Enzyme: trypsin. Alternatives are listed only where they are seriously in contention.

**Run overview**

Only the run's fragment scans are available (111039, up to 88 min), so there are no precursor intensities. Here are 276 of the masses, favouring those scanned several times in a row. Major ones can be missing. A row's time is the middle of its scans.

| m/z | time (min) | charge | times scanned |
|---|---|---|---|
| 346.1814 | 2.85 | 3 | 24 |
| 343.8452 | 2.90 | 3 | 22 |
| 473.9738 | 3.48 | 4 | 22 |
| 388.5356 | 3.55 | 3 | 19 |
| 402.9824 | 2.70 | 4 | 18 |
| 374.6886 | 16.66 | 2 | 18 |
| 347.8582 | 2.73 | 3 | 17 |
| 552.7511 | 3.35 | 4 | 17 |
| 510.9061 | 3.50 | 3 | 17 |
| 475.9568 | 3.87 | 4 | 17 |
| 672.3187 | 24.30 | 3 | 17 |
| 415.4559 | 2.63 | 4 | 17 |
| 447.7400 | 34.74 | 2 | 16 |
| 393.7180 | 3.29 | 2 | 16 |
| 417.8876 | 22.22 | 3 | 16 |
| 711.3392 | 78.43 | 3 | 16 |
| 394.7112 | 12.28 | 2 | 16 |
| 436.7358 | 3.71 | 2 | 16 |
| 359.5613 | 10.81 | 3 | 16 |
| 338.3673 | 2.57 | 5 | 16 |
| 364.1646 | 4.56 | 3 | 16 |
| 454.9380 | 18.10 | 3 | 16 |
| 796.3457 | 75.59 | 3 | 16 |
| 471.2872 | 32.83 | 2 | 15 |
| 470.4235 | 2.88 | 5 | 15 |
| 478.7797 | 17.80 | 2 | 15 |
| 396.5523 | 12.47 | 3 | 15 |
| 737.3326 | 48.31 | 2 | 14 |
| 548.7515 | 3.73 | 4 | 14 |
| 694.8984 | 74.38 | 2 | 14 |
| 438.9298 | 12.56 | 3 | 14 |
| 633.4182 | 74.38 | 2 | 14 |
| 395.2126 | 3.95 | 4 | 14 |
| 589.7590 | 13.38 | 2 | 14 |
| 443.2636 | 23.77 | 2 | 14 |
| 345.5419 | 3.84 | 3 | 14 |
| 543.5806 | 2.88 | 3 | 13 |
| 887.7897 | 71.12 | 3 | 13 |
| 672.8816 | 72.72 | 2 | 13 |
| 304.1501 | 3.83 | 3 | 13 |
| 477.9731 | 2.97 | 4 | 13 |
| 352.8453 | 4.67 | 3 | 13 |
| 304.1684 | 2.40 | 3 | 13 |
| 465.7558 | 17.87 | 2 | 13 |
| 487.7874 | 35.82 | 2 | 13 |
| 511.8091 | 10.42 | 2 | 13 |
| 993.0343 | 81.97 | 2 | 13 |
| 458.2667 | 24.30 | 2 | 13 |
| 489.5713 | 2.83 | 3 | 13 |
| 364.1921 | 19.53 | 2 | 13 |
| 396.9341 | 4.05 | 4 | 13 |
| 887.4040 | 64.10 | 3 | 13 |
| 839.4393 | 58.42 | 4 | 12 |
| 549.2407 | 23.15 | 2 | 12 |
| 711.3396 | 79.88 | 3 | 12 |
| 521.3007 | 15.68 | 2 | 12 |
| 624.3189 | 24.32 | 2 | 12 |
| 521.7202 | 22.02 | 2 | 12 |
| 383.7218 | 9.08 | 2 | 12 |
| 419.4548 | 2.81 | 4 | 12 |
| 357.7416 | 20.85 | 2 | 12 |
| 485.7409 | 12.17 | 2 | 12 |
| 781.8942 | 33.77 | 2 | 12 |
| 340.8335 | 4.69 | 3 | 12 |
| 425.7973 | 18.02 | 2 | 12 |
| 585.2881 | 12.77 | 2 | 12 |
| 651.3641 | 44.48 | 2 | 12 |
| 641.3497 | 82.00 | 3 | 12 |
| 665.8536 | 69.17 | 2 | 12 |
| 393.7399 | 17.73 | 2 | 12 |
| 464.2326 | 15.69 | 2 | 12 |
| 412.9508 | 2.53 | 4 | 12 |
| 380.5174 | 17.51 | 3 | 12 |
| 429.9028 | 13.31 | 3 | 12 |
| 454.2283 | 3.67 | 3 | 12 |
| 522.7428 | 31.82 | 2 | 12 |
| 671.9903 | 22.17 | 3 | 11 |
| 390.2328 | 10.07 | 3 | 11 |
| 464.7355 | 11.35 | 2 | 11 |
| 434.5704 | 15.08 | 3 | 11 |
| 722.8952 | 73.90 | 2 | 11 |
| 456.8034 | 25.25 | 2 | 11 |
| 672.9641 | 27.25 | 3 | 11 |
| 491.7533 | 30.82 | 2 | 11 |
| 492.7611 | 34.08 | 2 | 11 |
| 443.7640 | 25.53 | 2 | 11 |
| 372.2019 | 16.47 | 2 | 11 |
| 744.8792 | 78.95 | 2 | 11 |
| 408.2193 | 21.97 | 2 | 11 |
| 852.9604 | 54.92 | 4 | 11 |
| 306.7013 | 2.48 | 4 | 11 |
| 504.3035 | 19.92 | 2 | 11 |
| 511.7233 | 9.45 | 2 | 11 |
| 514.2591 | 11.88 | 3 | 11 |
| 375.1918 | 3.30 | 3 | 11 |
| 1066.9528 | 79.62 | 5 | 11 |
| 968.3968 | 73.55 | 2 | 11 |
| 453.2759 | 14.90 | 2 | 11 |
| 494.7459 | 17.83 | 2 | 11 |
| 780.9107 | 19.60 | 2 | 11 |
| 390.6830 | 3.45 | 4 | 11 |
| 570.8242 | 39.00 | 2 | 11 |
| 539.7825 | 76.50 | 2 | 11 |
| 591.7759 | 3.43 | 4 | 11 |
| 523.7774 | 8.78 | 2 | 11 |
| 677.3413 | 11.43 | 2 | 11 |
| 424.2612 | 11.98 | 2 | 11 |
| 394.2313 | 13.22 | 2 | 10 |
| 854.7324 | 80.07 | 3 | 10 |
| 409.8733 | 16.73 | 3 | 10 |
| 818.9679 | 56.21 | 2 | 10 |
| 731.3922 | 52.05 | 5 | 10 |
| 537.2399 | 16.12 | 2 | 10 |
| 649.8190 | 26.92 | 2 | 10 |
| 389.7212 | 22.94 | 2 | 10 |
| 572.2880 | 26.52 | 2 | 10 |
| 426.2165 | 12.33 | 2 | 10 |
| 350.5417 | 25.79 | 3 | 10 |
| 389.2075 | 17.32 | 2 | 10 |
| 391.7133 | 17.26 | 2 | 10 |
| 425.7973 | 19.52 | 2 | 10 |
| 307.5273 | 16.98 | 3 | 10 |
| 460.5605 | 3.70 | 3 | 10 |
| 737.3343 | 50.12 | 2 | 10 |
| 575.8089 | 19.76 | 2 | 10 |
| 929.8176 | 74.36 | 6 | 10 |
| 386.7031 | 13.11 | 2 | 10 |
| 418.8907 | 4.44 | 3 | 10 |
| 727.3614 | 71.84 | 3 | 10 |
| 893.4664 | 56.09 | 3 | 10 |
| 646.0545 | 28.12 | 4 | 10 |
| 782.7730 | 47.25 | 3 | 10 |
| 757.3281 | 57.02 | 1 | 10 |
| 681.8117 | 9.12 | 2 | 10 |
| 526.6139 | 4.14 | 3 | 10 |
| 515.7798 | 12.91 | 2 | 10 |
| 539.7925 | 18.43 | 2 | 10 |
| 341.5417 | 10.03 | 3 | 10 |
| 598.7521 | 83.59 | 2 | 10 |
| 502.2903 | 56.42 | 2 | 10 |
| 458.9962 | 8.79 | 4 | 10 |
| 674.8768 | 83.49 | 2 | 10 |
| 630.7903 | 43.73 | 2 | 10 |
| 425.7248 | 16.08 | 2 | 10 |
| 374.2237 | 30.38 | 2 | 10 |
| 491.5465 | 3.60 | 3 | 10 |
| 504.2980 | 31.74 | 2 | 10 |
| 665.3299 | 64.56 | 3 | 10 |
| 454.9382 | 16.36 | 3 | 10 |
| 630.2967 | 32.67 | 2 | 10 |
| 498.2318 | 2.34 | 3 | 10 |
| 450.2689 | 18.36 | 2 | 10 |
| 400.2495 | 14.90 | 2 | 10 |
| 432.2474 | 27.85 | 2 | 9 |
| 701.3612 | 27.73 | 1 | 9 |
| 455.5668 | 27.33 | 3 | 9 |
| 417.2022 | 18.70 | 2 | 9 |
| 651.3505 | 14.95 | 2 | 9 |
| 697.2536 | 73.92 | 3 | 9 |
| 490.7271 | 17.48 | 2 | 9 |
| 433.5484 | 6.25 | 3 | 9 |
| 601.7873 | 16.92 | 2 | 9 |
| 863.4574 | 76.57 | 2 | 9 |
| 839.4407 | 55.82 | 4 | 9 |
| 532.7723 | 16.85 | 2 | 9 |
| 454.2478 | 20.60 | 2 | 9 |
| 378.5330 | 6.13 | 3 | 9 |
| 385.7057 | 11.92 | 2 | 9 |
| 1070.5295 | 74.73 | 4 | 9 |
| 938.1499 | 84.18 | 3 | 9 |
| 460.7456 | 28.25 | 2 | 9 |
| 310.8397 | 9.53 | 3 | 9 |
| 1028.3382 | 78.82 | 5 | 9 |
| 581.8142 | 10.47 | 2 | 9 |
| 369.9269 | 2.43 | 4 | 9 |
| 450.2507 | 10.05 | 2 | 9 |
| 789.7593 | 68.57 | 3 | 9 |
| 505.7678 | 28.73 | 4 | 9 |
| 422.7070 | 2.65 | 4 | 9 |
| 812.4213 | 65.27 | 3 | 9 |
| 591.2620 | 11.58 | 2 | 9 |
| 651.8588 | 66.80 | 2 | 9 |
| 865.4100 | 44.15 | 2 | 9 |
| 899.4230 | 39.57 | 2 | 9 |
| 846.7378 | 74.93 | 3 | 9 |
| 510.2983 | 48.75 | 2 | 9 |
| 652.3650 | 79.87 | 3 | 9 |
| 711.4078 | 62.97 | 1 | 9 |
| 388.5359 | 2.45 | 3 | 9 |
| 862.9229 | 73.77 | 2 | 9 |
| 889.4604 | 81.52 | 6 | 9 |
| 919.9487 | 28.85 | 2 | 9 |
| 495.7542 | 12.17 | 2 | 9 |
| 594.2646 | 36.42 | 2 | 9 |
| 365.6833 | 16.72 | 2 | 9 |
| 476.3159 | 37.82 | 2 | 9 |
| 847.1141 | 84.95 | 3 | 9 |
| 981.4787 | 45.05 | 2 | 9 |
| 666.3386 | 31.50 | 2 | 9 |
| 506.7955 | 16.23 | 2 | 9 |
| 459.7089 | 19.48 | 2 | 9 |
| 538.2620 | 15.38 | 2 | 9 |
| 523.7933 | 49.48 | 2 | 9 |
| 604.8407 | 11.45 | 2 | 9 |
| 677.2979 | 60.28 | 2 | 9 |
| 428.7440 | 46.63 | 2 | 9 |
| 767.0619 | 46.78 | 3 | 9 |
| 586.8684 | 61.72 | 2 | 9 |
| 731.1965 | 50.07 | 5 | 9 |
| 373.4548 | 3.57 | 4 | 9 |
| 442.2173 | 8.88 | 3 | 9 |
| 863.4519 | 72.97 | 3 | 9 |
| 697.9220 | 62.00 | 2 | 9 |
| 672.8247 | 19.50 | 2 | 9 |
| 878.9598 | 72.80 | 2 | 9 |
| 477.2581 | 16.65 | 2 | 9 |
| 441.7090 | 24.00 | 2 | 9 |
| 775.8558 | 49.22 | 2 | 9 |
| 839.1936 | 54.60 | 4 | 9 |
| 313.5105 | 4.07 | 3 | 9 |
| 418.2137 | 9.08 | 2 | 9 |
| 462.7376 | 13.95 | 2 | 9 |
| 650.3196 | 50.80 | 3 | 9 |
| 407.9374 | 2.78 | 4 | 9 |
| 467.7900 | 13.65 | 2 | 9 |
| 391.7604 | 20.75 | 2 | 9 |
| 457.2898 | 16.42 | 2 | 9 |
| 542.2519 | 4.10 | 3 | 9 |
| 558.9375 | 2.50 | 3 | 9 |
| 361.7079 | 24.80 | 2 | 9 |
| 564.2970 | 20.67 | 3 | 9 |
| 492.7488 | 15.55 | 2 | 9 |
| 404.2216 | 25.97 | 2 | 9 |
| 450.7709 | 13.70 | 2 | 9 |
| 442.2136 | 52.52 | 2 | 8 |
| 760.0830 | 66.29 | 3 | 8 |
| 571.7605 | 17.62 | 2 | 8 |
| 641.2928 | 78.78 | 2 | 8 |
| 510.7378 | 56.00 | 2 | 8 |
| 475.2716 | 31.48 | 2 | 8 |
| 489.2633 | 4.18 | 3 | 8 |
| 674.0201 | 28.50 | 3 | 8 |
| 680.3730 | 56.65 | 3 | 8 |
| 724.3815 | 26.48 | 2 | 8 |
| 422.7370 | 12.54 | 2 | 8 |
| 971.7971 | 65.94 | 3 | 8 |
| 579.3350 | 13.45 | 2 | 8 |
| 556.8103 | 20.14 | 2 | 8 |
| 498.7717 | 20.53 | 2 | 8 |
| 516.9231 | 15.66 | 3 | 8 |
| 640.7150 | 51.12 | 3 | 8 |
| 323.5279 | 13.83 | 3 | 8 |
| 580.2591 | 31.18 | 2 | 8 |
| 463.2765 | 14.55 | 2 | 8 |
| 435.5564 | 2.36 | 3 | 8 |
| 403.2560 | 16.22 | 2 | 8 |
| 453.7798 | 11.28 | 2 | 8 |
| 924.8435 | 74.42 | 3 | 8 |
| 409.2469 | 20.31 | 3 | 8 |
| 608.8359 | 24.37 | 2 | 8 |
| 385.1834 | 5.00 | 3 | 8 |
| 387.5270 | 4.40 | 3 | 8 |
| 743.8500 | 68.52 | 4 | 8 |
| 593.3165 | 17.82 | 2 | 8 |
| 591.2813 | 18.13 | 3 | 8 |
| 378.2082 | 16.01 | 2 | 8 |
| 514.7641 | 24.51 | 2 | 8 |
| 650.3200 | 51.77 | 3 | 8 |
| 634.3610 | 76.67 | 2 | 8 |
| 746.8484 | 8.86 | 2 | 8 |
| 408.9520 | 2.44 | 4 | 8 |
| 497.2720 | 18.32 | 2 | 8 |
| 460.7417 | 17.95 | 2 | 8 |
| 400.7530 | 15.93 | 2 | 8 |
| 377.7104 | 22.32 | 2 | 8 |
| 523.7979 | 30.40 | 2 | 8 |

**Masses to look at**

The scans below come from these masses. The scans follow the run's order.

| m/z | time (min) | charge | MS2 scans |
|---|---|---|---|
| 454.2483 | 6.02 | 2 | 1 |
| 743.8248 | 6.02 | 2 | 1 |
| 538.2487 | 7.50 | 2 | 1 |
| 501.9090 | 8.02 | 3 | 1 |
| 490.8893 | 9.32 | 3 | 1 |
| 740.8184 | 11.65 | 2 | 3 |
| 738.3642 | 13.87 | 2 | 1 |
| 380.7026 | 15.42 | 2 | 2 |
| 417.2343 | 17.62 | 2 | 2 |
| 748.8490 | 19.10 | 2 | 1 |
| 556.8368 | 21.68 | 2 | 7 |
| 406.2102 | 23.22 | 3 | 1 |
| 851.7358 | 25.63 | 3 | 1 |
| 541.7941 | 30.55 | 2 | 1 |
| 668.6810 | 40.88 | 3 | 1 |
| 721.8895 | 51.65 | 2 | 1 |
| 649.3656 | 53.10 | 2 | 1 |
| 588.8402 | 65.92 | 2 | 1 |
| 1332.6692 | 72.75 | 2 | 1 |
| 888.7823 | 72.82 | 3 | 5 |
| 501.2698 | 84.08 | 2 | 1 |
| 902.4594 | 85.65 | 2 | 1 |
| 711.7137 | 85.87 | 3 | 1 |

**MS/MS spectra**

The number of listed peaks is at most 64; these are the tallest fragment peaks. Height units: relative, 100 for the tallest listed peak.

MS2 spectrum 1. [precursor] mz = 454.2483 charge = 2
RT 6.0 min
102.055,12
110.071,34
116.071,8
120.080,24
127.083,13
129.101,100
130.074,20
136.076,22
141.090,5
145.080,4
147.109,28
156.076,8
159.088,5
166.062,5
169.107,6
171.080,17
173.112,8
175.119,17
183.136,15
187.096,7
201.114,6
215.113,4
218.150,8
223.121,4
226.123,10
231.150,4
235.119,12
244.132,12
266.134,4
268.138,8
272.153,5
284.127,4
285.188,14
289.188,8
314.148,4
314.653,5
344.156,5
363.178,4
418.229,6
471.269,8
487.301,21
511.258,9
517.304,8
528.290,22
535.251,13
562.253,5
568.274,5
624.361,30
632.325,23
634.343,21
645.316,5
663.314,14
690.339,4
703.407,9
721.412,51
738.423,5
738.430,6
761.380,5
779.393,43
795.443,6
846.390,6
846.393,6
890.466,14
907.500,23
Assignment: KFDVEAAK
Confidence: 0.99
Peaks accounted for:
102.055 Imm-E
120.080 Imm-F
129.101 y1-H2O
218.150 y2
289.188 y3
418.229 y4
517.304 y5
632.325 y6
690.339 b6
761.380 b7
779.393 y7

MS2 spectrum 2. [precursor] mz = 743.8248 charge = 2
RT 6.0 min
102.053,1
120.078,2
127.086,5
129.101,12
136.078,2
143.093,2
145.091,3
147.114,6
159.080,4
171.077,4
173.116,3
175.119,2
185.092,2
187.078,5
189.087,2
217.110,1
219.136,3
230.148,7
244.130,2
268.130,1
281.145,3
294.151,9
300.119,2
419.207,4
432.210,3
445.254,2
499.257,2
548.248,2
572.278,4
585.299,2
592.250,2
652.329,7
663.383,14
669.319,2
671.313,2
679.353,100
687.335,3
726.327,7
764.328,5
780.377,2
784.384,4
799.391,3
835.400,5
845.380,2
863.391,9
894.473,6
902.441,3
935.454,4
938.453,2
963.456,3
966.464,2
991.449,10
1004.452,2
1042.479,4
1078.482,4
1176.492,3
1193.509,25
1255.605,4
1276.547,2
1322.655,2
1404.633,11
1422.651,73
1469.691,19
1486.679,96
Assignment: RFDEESVQSDM[Oxidation]K
Confidence: 0.99
Peaks accounted for:
120.078 Imm-F
147.114 y1
294.151 y2
419.207 b3
432.210 y4-CH4SO
548.248 b4
592.250 y10++
764.328 b6
835.400 a7
845.380 b7-H2O
863.391 b7
963.456 a8
991.449 b8
1004.452 y9-CH4SO
1078.482 b9
1176.492 b10-NH3
1193.509 b10
1276.547 b11-CH4SO

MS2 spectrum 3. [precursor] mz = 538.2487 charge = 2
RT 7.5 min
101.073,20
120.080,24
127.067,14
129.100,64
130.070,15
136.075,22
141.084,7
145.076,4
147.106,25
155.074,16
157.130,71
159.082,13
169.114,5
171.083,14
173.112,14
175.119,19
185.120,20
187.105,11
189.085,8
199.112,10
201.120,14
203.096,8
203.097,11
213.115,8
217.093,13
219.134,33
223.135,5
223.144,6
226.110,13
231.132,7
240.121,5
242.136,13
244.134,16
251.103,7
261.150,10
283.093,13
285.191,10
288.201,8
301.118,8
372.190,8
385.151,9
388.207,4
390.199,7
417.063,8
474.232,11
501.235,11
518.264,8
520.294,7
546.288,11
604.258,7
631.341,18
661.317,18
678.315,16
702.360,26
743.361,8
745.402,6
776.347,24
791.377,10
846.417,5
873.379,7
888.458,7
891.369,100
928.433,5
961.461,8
Assignment: AIDDDEEIR
Confidence: 0.99
Peaks accounted for:
175.119 y1
288.201 y2
546.288 y4
661.317 y5
776.347 y6
891.369 y7

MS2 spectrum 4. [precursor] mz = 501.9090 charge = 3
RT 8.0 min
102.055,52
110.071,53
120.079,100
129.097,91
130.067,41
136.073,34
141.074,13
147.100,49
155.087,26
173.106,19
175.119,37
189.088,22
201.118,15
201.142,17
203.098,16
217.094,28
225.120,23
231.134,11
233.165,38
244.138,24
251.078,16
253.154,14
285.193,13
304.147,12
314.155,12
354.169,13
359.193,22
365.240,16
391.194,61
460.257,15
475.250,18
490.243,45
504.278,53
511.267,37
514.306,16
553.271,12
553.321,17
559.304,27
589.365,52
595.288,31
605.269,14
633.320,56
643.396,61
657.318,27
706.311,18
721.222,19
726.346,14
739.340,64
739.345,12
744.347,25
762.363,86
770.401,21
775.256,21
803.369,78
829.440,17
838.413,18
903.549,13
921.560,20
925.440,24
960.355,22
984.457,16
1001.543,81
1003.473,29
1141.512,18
Assignment: no reliable match

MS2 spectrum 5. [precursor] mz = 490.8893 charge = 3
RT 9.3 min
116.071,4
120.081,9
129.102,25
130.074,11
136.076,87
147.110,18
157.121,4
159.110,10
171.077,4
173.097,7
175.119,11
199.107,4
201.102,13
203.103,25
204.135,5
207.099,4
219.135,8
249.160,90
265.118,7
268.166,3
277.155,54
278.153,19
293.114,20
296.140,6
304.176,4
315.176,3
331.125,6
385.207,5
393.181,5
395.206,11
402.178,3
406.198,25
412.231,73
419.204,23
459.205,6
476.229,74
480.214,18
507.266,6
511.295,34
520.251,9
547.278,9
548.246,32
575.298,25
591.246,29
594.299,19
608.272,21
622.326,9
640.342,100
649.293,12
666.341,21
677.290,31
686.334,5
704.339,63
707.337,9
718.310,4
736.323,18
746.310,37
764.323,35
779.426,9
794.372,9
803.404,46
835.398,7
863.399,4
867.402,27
Compared with scan 2, the neutral mass is about 15.99 Da lighter. Recurring here: that scan's b3, b4, b6 and b7.
Assignment: RFDEESVQSDMK
Confidence: 0.99
Peaks accounted for:
120.081 Imm-F
129.102 y1-H2O
201.102 b3-H2O++
278.153 y2
304.176 b2
331.125 internal QSD
393.181 y3
402.178 b3-NH3
419.204 b3
480.214 y4
520.251 a4
548.246 b4
591.246 y5-NH3
608.272 y5
649.293 a5
677.290 b5
707.337 y6
736.323 a6
746.310 b6-H2O
764.323 b6
794.372 y7
835.398 a7
863.399 b7

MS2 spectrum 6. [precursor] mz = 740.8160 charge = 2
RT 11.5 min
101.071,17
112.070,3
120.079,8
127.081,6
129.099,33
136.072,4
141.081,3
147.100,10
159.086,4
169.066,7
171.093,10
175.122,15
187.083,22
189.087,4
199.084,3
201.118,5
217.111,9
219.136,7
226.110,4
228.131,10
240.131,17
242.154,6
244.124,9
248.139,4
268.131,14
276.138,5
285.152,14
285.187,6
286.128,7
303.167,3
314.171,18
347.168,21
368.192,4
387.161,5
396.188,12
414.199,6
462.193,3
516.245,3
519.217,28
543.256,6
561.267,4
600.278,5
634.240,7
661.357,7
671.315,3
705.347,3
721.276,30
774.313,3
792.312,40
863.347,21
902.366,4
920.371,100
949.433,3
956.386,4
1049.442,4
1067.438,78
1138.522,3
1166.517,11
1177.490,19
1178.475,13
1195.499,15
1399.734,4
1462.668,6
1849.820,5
Assignment: EGVQFGAASDGDGDR
Confidence: 0.99
Peaks accounted for:
101.071 Imm-Q
120.079 Imm-F
175.122 y1
268.131 b3-H2O
347.168 y3
396.188 b4-H2O
414.199 b4
462.193 y4
519.217 y5
543.256 b5-H2O
561.267 b5
600.278 b6-H2O
634.240 y6
671.315 b7-H2O
721.276 y7
792.312 y8
863.347 y9
902.366 y10-H2O
920.371 y10
1067.438 y11
1177.490 y12-H2O
1178.475 y12-NH3
1195.499 y12

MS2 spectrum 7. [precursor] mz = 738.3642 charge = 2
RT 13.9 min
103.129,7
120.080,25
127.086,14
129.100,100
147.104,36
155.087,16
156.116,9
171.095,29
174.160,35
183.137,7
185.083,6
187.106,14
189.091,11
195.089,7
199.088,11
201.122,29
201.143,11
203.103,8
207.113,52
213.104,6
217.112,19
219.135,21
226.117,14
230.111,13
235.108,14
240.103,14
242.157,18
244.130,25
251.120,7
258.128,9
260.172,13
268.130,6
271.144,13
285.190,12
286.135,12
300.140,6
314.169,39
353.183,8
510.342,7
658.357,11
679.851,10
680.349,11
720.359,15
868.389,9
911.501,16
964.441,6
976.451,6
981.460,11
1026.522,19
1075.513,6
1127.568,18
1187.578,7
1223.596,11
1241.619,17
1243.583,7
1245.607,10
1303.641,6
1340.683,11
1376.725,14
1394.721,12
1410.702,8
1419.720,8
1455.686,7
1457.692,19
Assignment: SFNTDNDTAHLIK
Confidence: 0.80
Peaks accounted for:
120.080 Imm-F
207.113 a2
235.108 b2
510.342 y4
911.501 y8
1026.522 y9
1127.568 y10
1223.596 y11-H2O
1241.619 y11

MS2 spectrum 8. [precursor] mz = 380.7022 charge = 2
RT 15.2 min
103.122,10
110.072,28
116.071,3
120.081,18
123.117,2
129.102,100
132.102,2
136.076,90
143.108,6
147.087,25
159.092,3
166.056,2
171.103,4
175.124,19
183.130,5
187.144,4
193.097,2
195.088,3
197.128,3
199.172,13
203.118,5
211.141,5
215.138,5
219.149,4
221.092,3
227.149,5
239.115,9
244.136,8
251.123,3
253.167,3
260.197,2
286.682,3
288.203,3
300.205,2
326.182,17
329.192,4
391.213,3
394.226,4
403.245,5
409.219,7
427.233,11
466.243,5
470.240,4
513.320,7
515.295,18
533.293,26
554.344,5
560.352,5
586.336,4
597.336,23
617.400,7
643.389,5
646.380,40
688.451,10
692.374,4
Assignment: YGITHGL
Confidence: 0.75
Peaks accounted for:
110.072 Imm-H
132.102 y1
136.076 Imm-Y
193.097 a2
221.092 b2
326.182 y3
409.219 y4-H2O
427.233 y4
597.336 y6

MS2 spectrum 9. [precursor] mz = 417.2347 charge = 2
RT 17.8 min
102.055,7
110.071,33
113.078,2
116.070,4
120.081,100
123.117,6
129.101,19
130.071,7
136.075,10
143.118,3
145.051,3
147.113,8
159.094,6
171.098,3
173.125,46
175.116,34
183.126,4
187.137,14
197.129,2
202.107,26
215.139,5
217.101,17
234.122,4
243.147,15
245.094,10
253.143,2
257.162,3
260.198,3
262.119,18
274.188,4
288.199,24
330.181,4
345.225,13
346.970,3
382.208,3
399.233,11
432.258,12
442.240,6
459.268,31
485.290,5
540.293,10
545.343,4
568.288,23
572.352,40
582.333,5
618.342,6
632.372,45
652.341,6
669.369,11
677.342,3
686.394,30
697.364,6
Assignment: FNINAVR
Confidence: 0.99
Peaks accounted for:
120.081 Imm-F
234.122 a2
245.094 b2-NH3
257.162 y2-NH3
262.119 b2
274.188 y2
345.225 y3
442.240 y4-NH3
459.268 y4
572.352 y5
669.369 y6-NH3
686.394 y6

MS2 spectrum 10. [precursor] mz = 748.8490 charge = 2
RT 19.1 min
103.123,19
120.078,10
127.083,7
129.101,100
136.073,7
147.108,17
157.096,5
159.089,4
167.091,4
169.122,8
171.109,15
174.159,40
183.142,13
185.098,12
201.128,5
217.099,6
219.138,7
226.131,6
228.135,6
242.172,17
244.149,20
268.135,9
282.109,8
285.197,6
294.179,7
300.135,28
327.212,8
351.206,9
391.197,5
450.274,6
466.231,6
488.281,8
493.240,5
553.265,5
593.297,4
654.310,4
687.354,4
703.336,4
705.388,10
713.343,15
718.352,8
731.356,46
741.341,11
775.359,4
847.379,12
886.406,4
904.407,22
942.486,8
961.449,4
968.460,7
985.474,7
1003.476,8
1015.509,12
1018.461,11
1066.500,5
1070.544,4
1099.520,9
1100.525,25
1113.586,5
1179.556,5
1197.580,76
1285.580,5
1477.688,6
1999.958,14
Assignment: PSDPPVYSTSN[Deamidated]GFK
Confidence: 0.99
Peaks accounted for:
120.078 Imm-F
129.101 y1-H2O
136.073 Imm-Y
157.096 a2
282.109 b3-H2O
294.179 y2
351.206 y3
466.231 y4
493.240 y9-H2O++
553.265 y5
593.297 b6
654.310 y6
741.341 y7
886.406 y8-H2O
904.407 y8
985.474 y9-H2O
1003.476 y9
1100.525 y10
1179.556 y11-H2O
1197.580 y11

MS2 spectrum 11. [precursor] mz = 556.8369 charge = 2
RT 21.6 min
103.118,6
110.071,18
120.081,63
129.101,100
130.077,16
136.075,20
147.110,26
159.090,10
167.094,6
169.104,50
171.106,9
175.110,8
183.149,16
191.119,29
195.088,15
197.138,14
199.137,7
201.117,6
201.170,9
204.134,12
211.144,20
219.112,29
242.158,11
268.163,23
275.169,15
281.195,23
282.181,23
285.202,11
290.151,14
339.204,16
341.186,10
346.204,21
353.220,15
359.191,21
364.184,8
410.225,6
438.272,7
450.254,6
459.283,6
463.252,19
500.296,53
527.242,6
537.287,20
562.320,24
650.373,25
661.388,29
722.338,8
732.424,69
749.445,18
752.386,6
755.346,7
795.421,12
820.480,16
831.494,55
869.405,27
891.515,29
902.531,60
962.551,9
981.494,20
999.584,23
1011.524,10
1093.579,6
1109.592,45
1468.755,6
Assignment: IPAVAVVGTGTK
Confidence: 0.99
Peaks accounted for:
129.101 y1-H2O
183.149 a2
211.144 b2
268.163 internal PAV
282.181 b3
339.204 internal PAVA
438.272 internal PAVAV
463.252 y5
500.296 y11++
562.320 y6
661.388 y7
732.424 y8
831.494 y9
902.531 y10
999.584 y11
Probably co-isolated: FAAAVLSTTTK, 2+, precursor 555.31. Ions: b2 219.112, b3 290.151, y4 450.254, y5 537.287, y6 650.373, y7 749.445, y8 820.480, y9 891.515, y10 962.551

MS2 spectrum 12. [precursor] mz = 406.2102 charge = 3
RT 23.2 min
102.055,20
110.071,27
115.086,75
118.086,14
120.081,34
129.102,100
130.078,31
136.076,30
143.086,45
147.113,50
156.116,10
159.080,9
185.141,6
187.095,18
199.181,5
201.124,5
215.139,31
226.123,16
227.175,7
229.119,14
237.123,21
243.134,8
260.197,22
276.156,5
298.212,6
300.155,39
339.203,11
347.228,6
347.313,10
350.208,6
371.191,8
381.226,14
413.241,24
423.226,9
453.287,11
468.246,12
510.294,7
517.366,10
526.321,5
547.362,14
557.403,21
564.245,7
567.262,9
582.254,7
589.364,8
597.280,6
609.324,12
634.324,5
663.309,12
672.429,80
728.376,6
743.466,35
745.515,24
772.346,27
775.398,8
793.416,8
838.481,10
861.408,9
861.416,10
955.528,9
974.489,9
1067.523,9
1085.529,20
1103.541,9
Assignment: IELDHSVFEK
Confidence: 0.99
Peaks accounted for:
102.055 Imm-E
110.071 Imm-H
120.081 Imm-F
129.102 y1-H2O
147.113 y1
215.139 a2
243.134 b2
276.156 y2
423.226 y3
609.324 y5
728.376 y6-H2O
861.408 y7
974.489 y8
1085.529 y9-H2O
1103.541 y9

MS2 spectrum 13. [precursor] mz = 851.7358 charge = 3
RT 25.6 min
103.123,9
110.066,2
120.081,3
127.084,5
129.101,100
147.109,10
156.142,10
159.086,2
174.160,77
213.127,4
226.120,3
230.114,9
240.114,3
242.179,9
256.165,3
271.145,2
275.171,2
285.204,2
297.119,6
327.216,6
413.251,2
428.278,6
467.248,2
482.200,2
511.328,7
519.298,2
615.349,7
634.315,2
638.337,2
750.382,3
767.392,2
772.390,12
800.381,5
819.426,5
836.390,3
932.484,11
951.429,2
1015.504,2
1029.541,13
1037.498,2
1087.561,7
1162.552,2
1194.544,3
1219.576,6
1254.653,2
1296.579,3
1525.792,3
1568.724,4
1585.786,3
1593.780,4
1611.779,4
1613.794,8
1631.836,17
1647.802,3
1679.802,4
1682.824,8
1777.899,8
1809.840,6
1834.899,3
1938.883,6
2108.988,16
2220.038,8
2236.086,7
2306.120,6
Assignment: EGQQGLELQMDKDKDSDDSWVK picked at isotope +2
Confidence: 0.85
Peaks accounted for:
129.101 y1-H2O
297.119 b3-H2O
482.200 b5-H2O
519.298 y4
634.315 y5
836.390 y7
1194.544 y10
1809.840 y15
1938.883 y16
2108.988 y18
2220.038 y19-NH3

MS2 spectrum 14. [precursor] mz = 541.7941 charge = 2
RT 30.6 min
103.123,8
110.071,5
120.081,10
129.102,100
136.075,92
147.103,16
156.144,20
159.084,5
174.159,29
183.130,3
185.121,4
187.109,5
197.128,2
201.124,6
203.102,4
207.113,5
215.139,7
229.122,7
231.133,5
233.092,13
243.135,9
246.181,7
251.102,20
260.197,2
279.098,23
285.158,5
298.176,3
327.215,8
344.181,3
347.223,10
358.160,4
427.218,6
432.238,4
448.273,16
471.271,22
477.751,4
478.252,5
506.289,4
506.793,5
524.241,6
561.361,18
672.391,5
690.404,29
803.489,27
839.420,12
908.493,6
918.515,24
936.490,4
Assignment: YDIEITTVK picked at isotope +1
Confidence: 0.99
Peaks accounted for:
129.102 y1-H2O
136.075 Imm-Y
197.128 internal IT-H2O
201.124 internal TV
203.102 internal TT
215.139 internal IT
243.135 internal IE
246.181 y2
251.102 a2
279.098 b2
344.181 internal EIT
358.160 internal DIE
448.273 y4
561.361 y5
672.391 y6-H2O
690.404 y6
803.489 y7
918.515 y8

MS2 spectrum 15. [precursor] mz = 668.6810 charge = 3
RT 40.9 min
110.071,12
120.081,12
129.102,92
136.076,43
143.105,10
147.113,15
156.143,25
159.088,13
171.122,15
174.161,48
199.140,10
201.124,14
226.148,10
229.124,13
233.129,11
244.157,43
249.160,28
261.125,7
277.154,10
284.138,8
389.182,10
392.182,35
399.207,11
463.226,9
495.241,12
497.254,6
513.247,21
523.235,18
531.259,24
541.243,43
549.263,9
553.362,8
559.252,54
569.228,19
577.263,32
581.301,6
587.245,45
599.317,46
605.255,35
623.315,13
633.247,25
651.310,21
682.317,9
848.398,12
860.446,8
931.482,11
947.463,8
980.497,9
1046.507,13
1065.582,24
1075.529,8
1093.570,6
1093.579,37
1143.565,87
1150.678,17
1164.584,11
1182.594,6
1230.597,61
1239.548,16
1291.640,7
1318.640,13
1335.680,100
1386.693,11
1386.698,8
Assignment: LYDLLGVSPDADDNQIKK
Confidence: 0.99
Peaks accounted for:
129.102 y1-H2O
136.076 Imm-Y
147.113 y1
249.160 a2
277.154 b2
392.182 b3
860.446 y7
931.482 y8
1046.507 y9
1143.565 y10
1230.597 y11
1386.693 y13

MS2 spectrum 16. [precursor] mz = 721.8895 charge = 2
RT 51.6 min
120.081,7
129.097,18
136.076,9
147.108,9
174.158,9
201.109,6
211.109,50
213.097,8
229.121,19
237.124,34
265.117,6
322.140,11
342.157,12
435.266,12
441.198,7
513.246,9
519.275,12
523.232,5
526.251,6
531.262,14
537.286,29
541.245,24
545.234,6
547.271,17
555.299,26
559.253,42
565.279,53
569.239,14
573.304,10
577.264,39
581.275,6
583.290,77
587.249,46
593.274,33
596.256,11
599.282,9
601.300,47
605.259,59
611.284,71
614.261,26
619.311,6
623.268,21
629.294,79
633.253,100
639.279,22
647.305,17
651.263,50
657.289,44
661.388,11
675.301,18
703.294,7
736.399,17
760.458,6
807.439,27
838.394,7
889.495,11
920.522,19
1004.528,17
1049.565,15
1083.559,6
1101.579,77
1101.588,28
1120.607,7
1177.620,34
Assignment: [Acetyl]-SVLPDEVNSTLVK
Confidence: 0.90
Peaks accounted for:
211.109 b2-H2O
229.121 b2
661.388 y6
760.458 y7
889.495 y8
1004.528 y9
1083.559 y10-H2O
1101.579 y10
Probably co-isolated: TYGAELASVDFLR, 2+, precursor 721.37. Ions: b2 265.117, b3 322.140, y6 736.399, y7 807.439, y8 920.522, y9 1049.565, y10 1120.607, y11 1177.620

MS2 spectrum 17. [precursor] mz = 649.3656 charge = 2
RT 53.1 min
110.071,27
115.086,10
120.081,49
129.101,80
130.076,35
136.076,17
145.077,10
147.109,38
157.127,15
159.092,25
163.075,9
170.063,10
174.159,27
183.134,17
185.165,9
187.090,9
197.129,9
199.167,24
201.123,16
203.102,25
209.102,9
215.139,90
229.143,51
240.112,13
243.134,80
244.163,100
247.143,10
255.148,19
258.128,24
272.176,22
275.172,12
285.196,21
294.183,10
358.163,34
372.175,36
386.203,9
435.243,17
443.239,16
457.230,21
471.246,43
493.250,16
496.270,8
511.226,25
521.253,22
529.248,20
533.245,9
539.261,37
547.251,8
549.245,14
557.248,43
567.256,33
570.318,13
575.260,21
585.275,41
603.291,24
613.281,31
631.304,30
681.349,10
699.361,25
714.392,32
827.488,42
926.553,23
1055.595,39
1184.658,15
Assignment: LEEVIDEIIPK
Confidence: 0.98
Peaks accounted for:
129.101 y1-H2O
215.139 a2
243.134 b2
244.163 y2
358.163 internal EEV
372.175 b3
457.230 internal EVID
471.246 b4
681.349 b6-H2O
699.361 b6
714.392 y6
827.488 y7
926.553 y8
1055.595 y9
1184.658 y10

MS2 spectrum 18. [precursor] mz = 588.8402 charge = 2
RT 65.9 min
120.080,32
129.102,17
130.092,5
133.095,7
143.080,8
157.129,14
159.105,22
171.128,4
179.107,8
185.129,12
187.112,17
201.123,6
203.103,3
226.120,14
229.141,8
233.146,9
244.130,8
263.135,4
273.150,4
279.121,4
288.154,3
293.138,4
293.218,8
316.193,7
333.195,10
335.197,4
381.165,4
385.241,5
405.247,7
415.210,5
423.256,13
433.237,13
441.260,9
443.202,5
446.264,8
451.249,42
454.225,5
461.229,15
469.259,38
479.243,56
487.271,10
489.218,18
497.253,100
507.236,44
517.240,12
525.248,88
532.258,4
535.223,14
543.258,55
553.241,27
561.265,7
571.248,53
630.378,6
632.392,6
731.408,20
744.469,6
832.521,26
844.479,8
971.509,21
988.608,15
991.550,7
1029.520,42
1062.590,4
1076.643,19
Assignment: LAFLWVEVAK picked at isotope +1
Confidence: 0.40
Peaks accounted for:
120.080 Imm-F
129.102 y1-H2O
185.129 b2
201.123 y2-NH3
446.264 y4
487.271 y8-H2O++
731.408 y6
844.479 y7
991.550 y8
1062.590 y9

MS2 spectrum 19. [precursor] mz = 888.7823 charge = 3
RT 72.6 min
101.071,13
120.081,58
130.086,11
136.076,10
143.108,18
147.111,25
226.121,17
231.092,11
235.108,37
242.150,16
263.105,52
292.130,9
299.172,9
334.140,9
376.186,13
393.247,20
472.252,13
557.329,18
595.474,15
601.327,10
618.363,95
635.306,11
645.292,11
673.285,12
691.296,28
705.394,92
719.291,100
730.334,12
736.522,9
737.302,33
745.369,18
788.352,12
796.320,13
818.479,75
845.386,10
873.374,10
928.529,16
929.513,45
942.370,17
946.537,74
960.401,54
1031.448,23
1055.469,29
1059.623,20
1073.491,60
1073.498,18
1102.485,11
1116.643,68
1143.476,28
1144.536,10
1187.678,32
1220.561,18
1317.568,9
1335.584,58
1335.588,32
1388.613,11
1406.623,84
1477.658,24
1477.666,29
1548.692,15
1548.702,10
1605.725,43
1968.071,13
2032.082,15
Assignment: DFLGDTHSSIFDAAAGIQLSPQFVK
Confidence: 0.99
Peaks accounted for:
101.071 Imm-Q
120.081 Imm-F
130.086 y1-NH3
147.111 y1
235.108 a2
242.150 internal IQ
263.105 b2
299.172 internal GIQ
334.140 internal FDA
376.186 b3
393.247 y3
618.363 y5
705.394 y6
730.334 b14-H2O++
818.479 y7
873.374 b8
928.529 y8-H2O
929.513 y8-NH3
946.537 y8
960.401 b9
1055.469 b10-H2O
1059.623 y9
1073.491 b10
1116.643 y10
1187.678 y11
1220.561 b11
1317.568 b12-H2O
1335.584 b12
1388.613 b13-H2O
1406.623 b13
1477.658 b14
1548.692 b15
1605.725 b16

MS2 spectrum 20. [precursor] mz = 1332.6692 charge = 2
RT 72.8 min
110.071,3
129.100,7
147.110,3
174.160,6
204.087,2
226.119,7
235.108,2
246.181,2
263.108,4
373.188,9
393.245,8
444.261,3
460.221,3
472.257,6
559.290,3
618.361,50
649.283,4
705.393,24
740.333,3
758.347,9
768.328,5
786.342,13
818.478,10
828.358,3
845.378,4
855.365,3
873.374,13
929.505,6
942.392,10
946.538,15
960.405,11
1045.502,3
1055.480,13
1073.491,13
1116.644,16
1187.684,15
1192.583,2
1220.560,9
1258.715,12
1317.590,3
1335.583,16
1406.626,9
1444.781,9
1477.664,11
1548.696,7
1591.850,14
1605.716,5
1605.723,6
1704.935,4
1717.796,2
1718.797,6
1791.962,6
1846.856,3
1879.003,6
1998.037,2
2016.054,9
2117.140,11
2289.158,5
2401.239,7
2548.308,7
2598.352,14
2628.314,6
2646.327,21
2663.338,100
Same neutral mass as scan 19, at another charge and at about the same time. Recurring here: that scan's b16, y3, y5, y6, y7, y8, y10 and y11.
Assignment: DFLGDTHSSIFDAAAGIQLSPQFVK
Confidence: 0.99
Peaks accounted for:
110.071 Imm-H
226.119 internal PQ
235.108 a2
246.181 y2
373.188 internal PQF
393.245 y3
460.221 internal SPQF
472.257 internal PQFV
618.361 y5
649.283 b6
705.393 y6
758.347 a7
768.328 b7-H2O
786.342 b7
818.478 y7
845.378 a8
855.365 b8-H2O
873.374 b8
929.505 y8-NH3
942.392 b9-H2O
946.538 y8
960.405 b9
1045.502 a10
1055.480 b10-H2O
1073.491 b10
1116.644 y10
1187.684 y11
1220.560 b11
1258.715 y12
1335.583 b12
1406.626 b13
1444.781 y14
1477.664 b14
1548.696 b15
1591.850 y15
1605.716 b16
1704.935 y16
1718.797 b17
1791.962 y17
1846.856 b18
1879.003 y18
1998.037 y19-H2O
2016.054 y19
2289.158 y22

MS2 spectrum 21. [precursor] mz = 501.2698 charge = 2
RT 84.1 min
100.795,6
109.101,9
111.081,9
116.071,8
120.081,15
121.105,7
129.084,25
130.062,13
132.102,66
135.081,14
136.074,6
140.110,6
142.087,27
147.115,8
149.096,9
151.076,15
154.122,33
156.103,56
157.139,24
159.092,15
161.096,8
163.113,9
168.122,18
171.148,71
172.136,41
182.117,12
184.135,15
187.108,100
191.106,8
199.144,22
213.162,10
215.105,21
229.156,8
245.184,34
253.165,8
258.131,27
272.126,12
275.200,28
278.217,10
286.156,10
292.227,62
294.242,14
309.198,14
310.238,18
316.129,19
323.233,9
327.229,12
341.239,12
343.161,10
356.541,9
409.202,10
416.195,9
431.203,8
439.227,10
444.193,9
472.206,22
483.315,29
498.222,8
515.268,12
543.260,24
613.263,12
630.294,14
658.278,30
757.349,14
Assignment: DVGAEWVIL
Confidence: 0.99
Peaks accounted for:
132.102 y1
159.092 Imm-W
187.108 a2
215.105 b2
245.184 y2
272.126 b3
343.161 b4
472.206 b5
658.278 b6
757.349 b7

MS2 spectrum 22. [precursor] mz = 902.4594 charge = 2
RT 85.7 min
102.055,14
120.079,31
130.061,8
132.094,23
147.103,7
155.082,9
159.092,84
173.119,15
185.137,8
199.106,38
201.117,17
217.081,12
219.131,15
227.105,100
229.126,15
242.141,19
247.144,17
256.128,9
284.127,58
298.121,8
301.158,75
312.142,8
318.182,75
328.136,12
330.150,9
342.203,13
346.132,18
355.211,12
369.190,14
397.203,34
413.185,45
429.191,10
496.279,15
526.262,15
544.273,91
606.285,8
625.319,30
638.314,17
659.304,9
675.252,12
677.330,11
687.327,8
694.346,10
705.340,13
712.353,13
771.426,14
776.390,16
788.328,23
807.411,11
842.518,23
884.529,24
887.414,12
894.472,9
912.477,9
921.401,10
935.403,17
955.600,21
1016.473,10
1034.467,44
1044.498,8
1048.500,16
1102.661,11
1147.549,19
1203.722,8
Assignment: VFITDEAEELIPEWL
Confidence: 0.99
Peaks accounted for:
102.055 Imm-E
120.079 Imm-F
159.092 Imm-W
247.144 b2
318.182 y2
413.185 internal PEW
526.262 y4-H2O
544.273 y4
687.327 b6-H2O
705.340 b6
776.390 b7
887.414 b8-H2O
1034.467 b9
1147.549 b10

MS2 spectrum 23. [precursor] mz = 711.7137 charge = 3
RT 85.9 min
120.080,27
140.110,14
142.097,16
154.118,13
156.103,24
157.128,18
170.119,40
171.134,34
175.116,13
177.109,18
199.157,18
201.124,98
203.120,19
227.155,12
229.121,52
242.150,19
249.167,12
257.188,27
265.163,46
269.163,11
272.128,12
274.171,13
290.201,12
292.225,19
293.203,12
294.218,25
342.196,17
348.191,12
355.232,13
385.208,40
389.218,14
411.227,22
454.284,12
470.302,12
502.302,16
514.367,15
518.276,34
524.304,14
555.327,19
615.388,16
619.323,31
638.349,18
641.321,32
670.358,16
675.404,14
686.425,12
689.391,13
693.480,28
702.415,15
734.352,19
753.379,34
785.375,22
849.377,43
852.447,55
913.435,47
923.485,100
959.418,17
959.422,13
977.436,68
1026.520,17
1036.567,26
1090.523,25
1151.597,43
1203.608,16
Assignment: DLLSLFLQLIQDDTPM[Oxidation]VR
Confidence: 0.99
Peaks accounted for:
120.080 Imm-F
175.116 y1
201.124 a2
229.121 b2
342.196 b3
348.191 internal SLF
355.232 internal LQL
389.218 internal FLQ
411.227 b4-H2O
502.302 internal LFLQ
518.276 y4
524.304 b5-H2O
555.327 y5-CH4SO
619.323 y5
689.391 b6
734.352 y6
785.375 y7-CH4SO
849.377 y7
913.435 y8-CH4SO
959.422 y8-H2O
977.436 y8
1026.520 y9-CH4SO
1090.523 y9
1203.608 y10
Probably co-isolated: LGVDIAVDSTGVFK, 2+, precursor 710.89. Ions: b4 385.208, y6 638.349, y7 753.379, y8 852.447, y9 923.485, y10 1036.567, y11 1151.597

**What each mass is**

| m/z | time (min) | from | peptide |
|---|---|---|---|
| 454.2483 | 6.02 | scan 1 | KFDVEAAK |
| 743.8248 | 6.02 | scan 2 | RFDEESVQSDM[Oxidation]K |
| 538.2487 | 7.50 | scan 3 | AIDDDEEIR |
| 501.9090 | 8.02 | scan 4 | unknown |
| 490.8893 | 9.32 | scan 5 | RFDEESVQSDMK |
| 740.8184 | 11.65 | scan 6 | EGVQFGAASDGDGDR |
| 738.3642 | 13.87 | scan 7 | SFNTDNDTAHLIK (uncertain) |
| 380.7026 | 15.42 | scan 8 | YGITHGL (uncertain) |
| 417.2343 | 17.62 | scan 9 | FNINAVR |
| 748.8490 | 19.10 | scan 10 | PSDPPVYSTSN[Deamidated]GFK |
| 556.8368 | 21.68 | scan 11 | IPAVAVVGTGTK |
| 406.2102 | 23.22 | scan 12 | IELDHSVFEK |
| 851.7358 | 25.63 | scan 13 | EGQQGLELQMDKDKDSDDSWVK picked at isotope +2 |
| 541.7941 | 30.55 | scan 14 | YDIEITTVK picked at isotope +1 |
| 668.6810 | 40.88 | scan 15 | LYDLLGVSPDADDNQIKK |
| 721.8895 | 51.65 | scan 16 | [Acetyl]-SVLPDEVNSTLVK |
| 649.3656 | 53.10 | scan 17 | LEEVIDEIIPK |
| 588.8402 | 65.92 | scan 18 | LAFLWVEVAK picked at isotope +1 (only a guess) |
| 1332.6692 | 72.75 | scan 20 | DFLGDTHSSIFDAAAGIQLSPQFVK |
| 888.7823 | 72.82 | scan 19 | DFLGDTHSSIFDAAAGIQLSPQFVK |
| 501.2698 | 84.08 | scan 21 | DVGAEWVIL |
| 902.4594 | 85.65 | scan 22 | VFITDEAEELIPEWL |
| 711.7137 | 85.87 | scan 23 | DLLSLFLQLIQDDTPM[Oxidation]VR |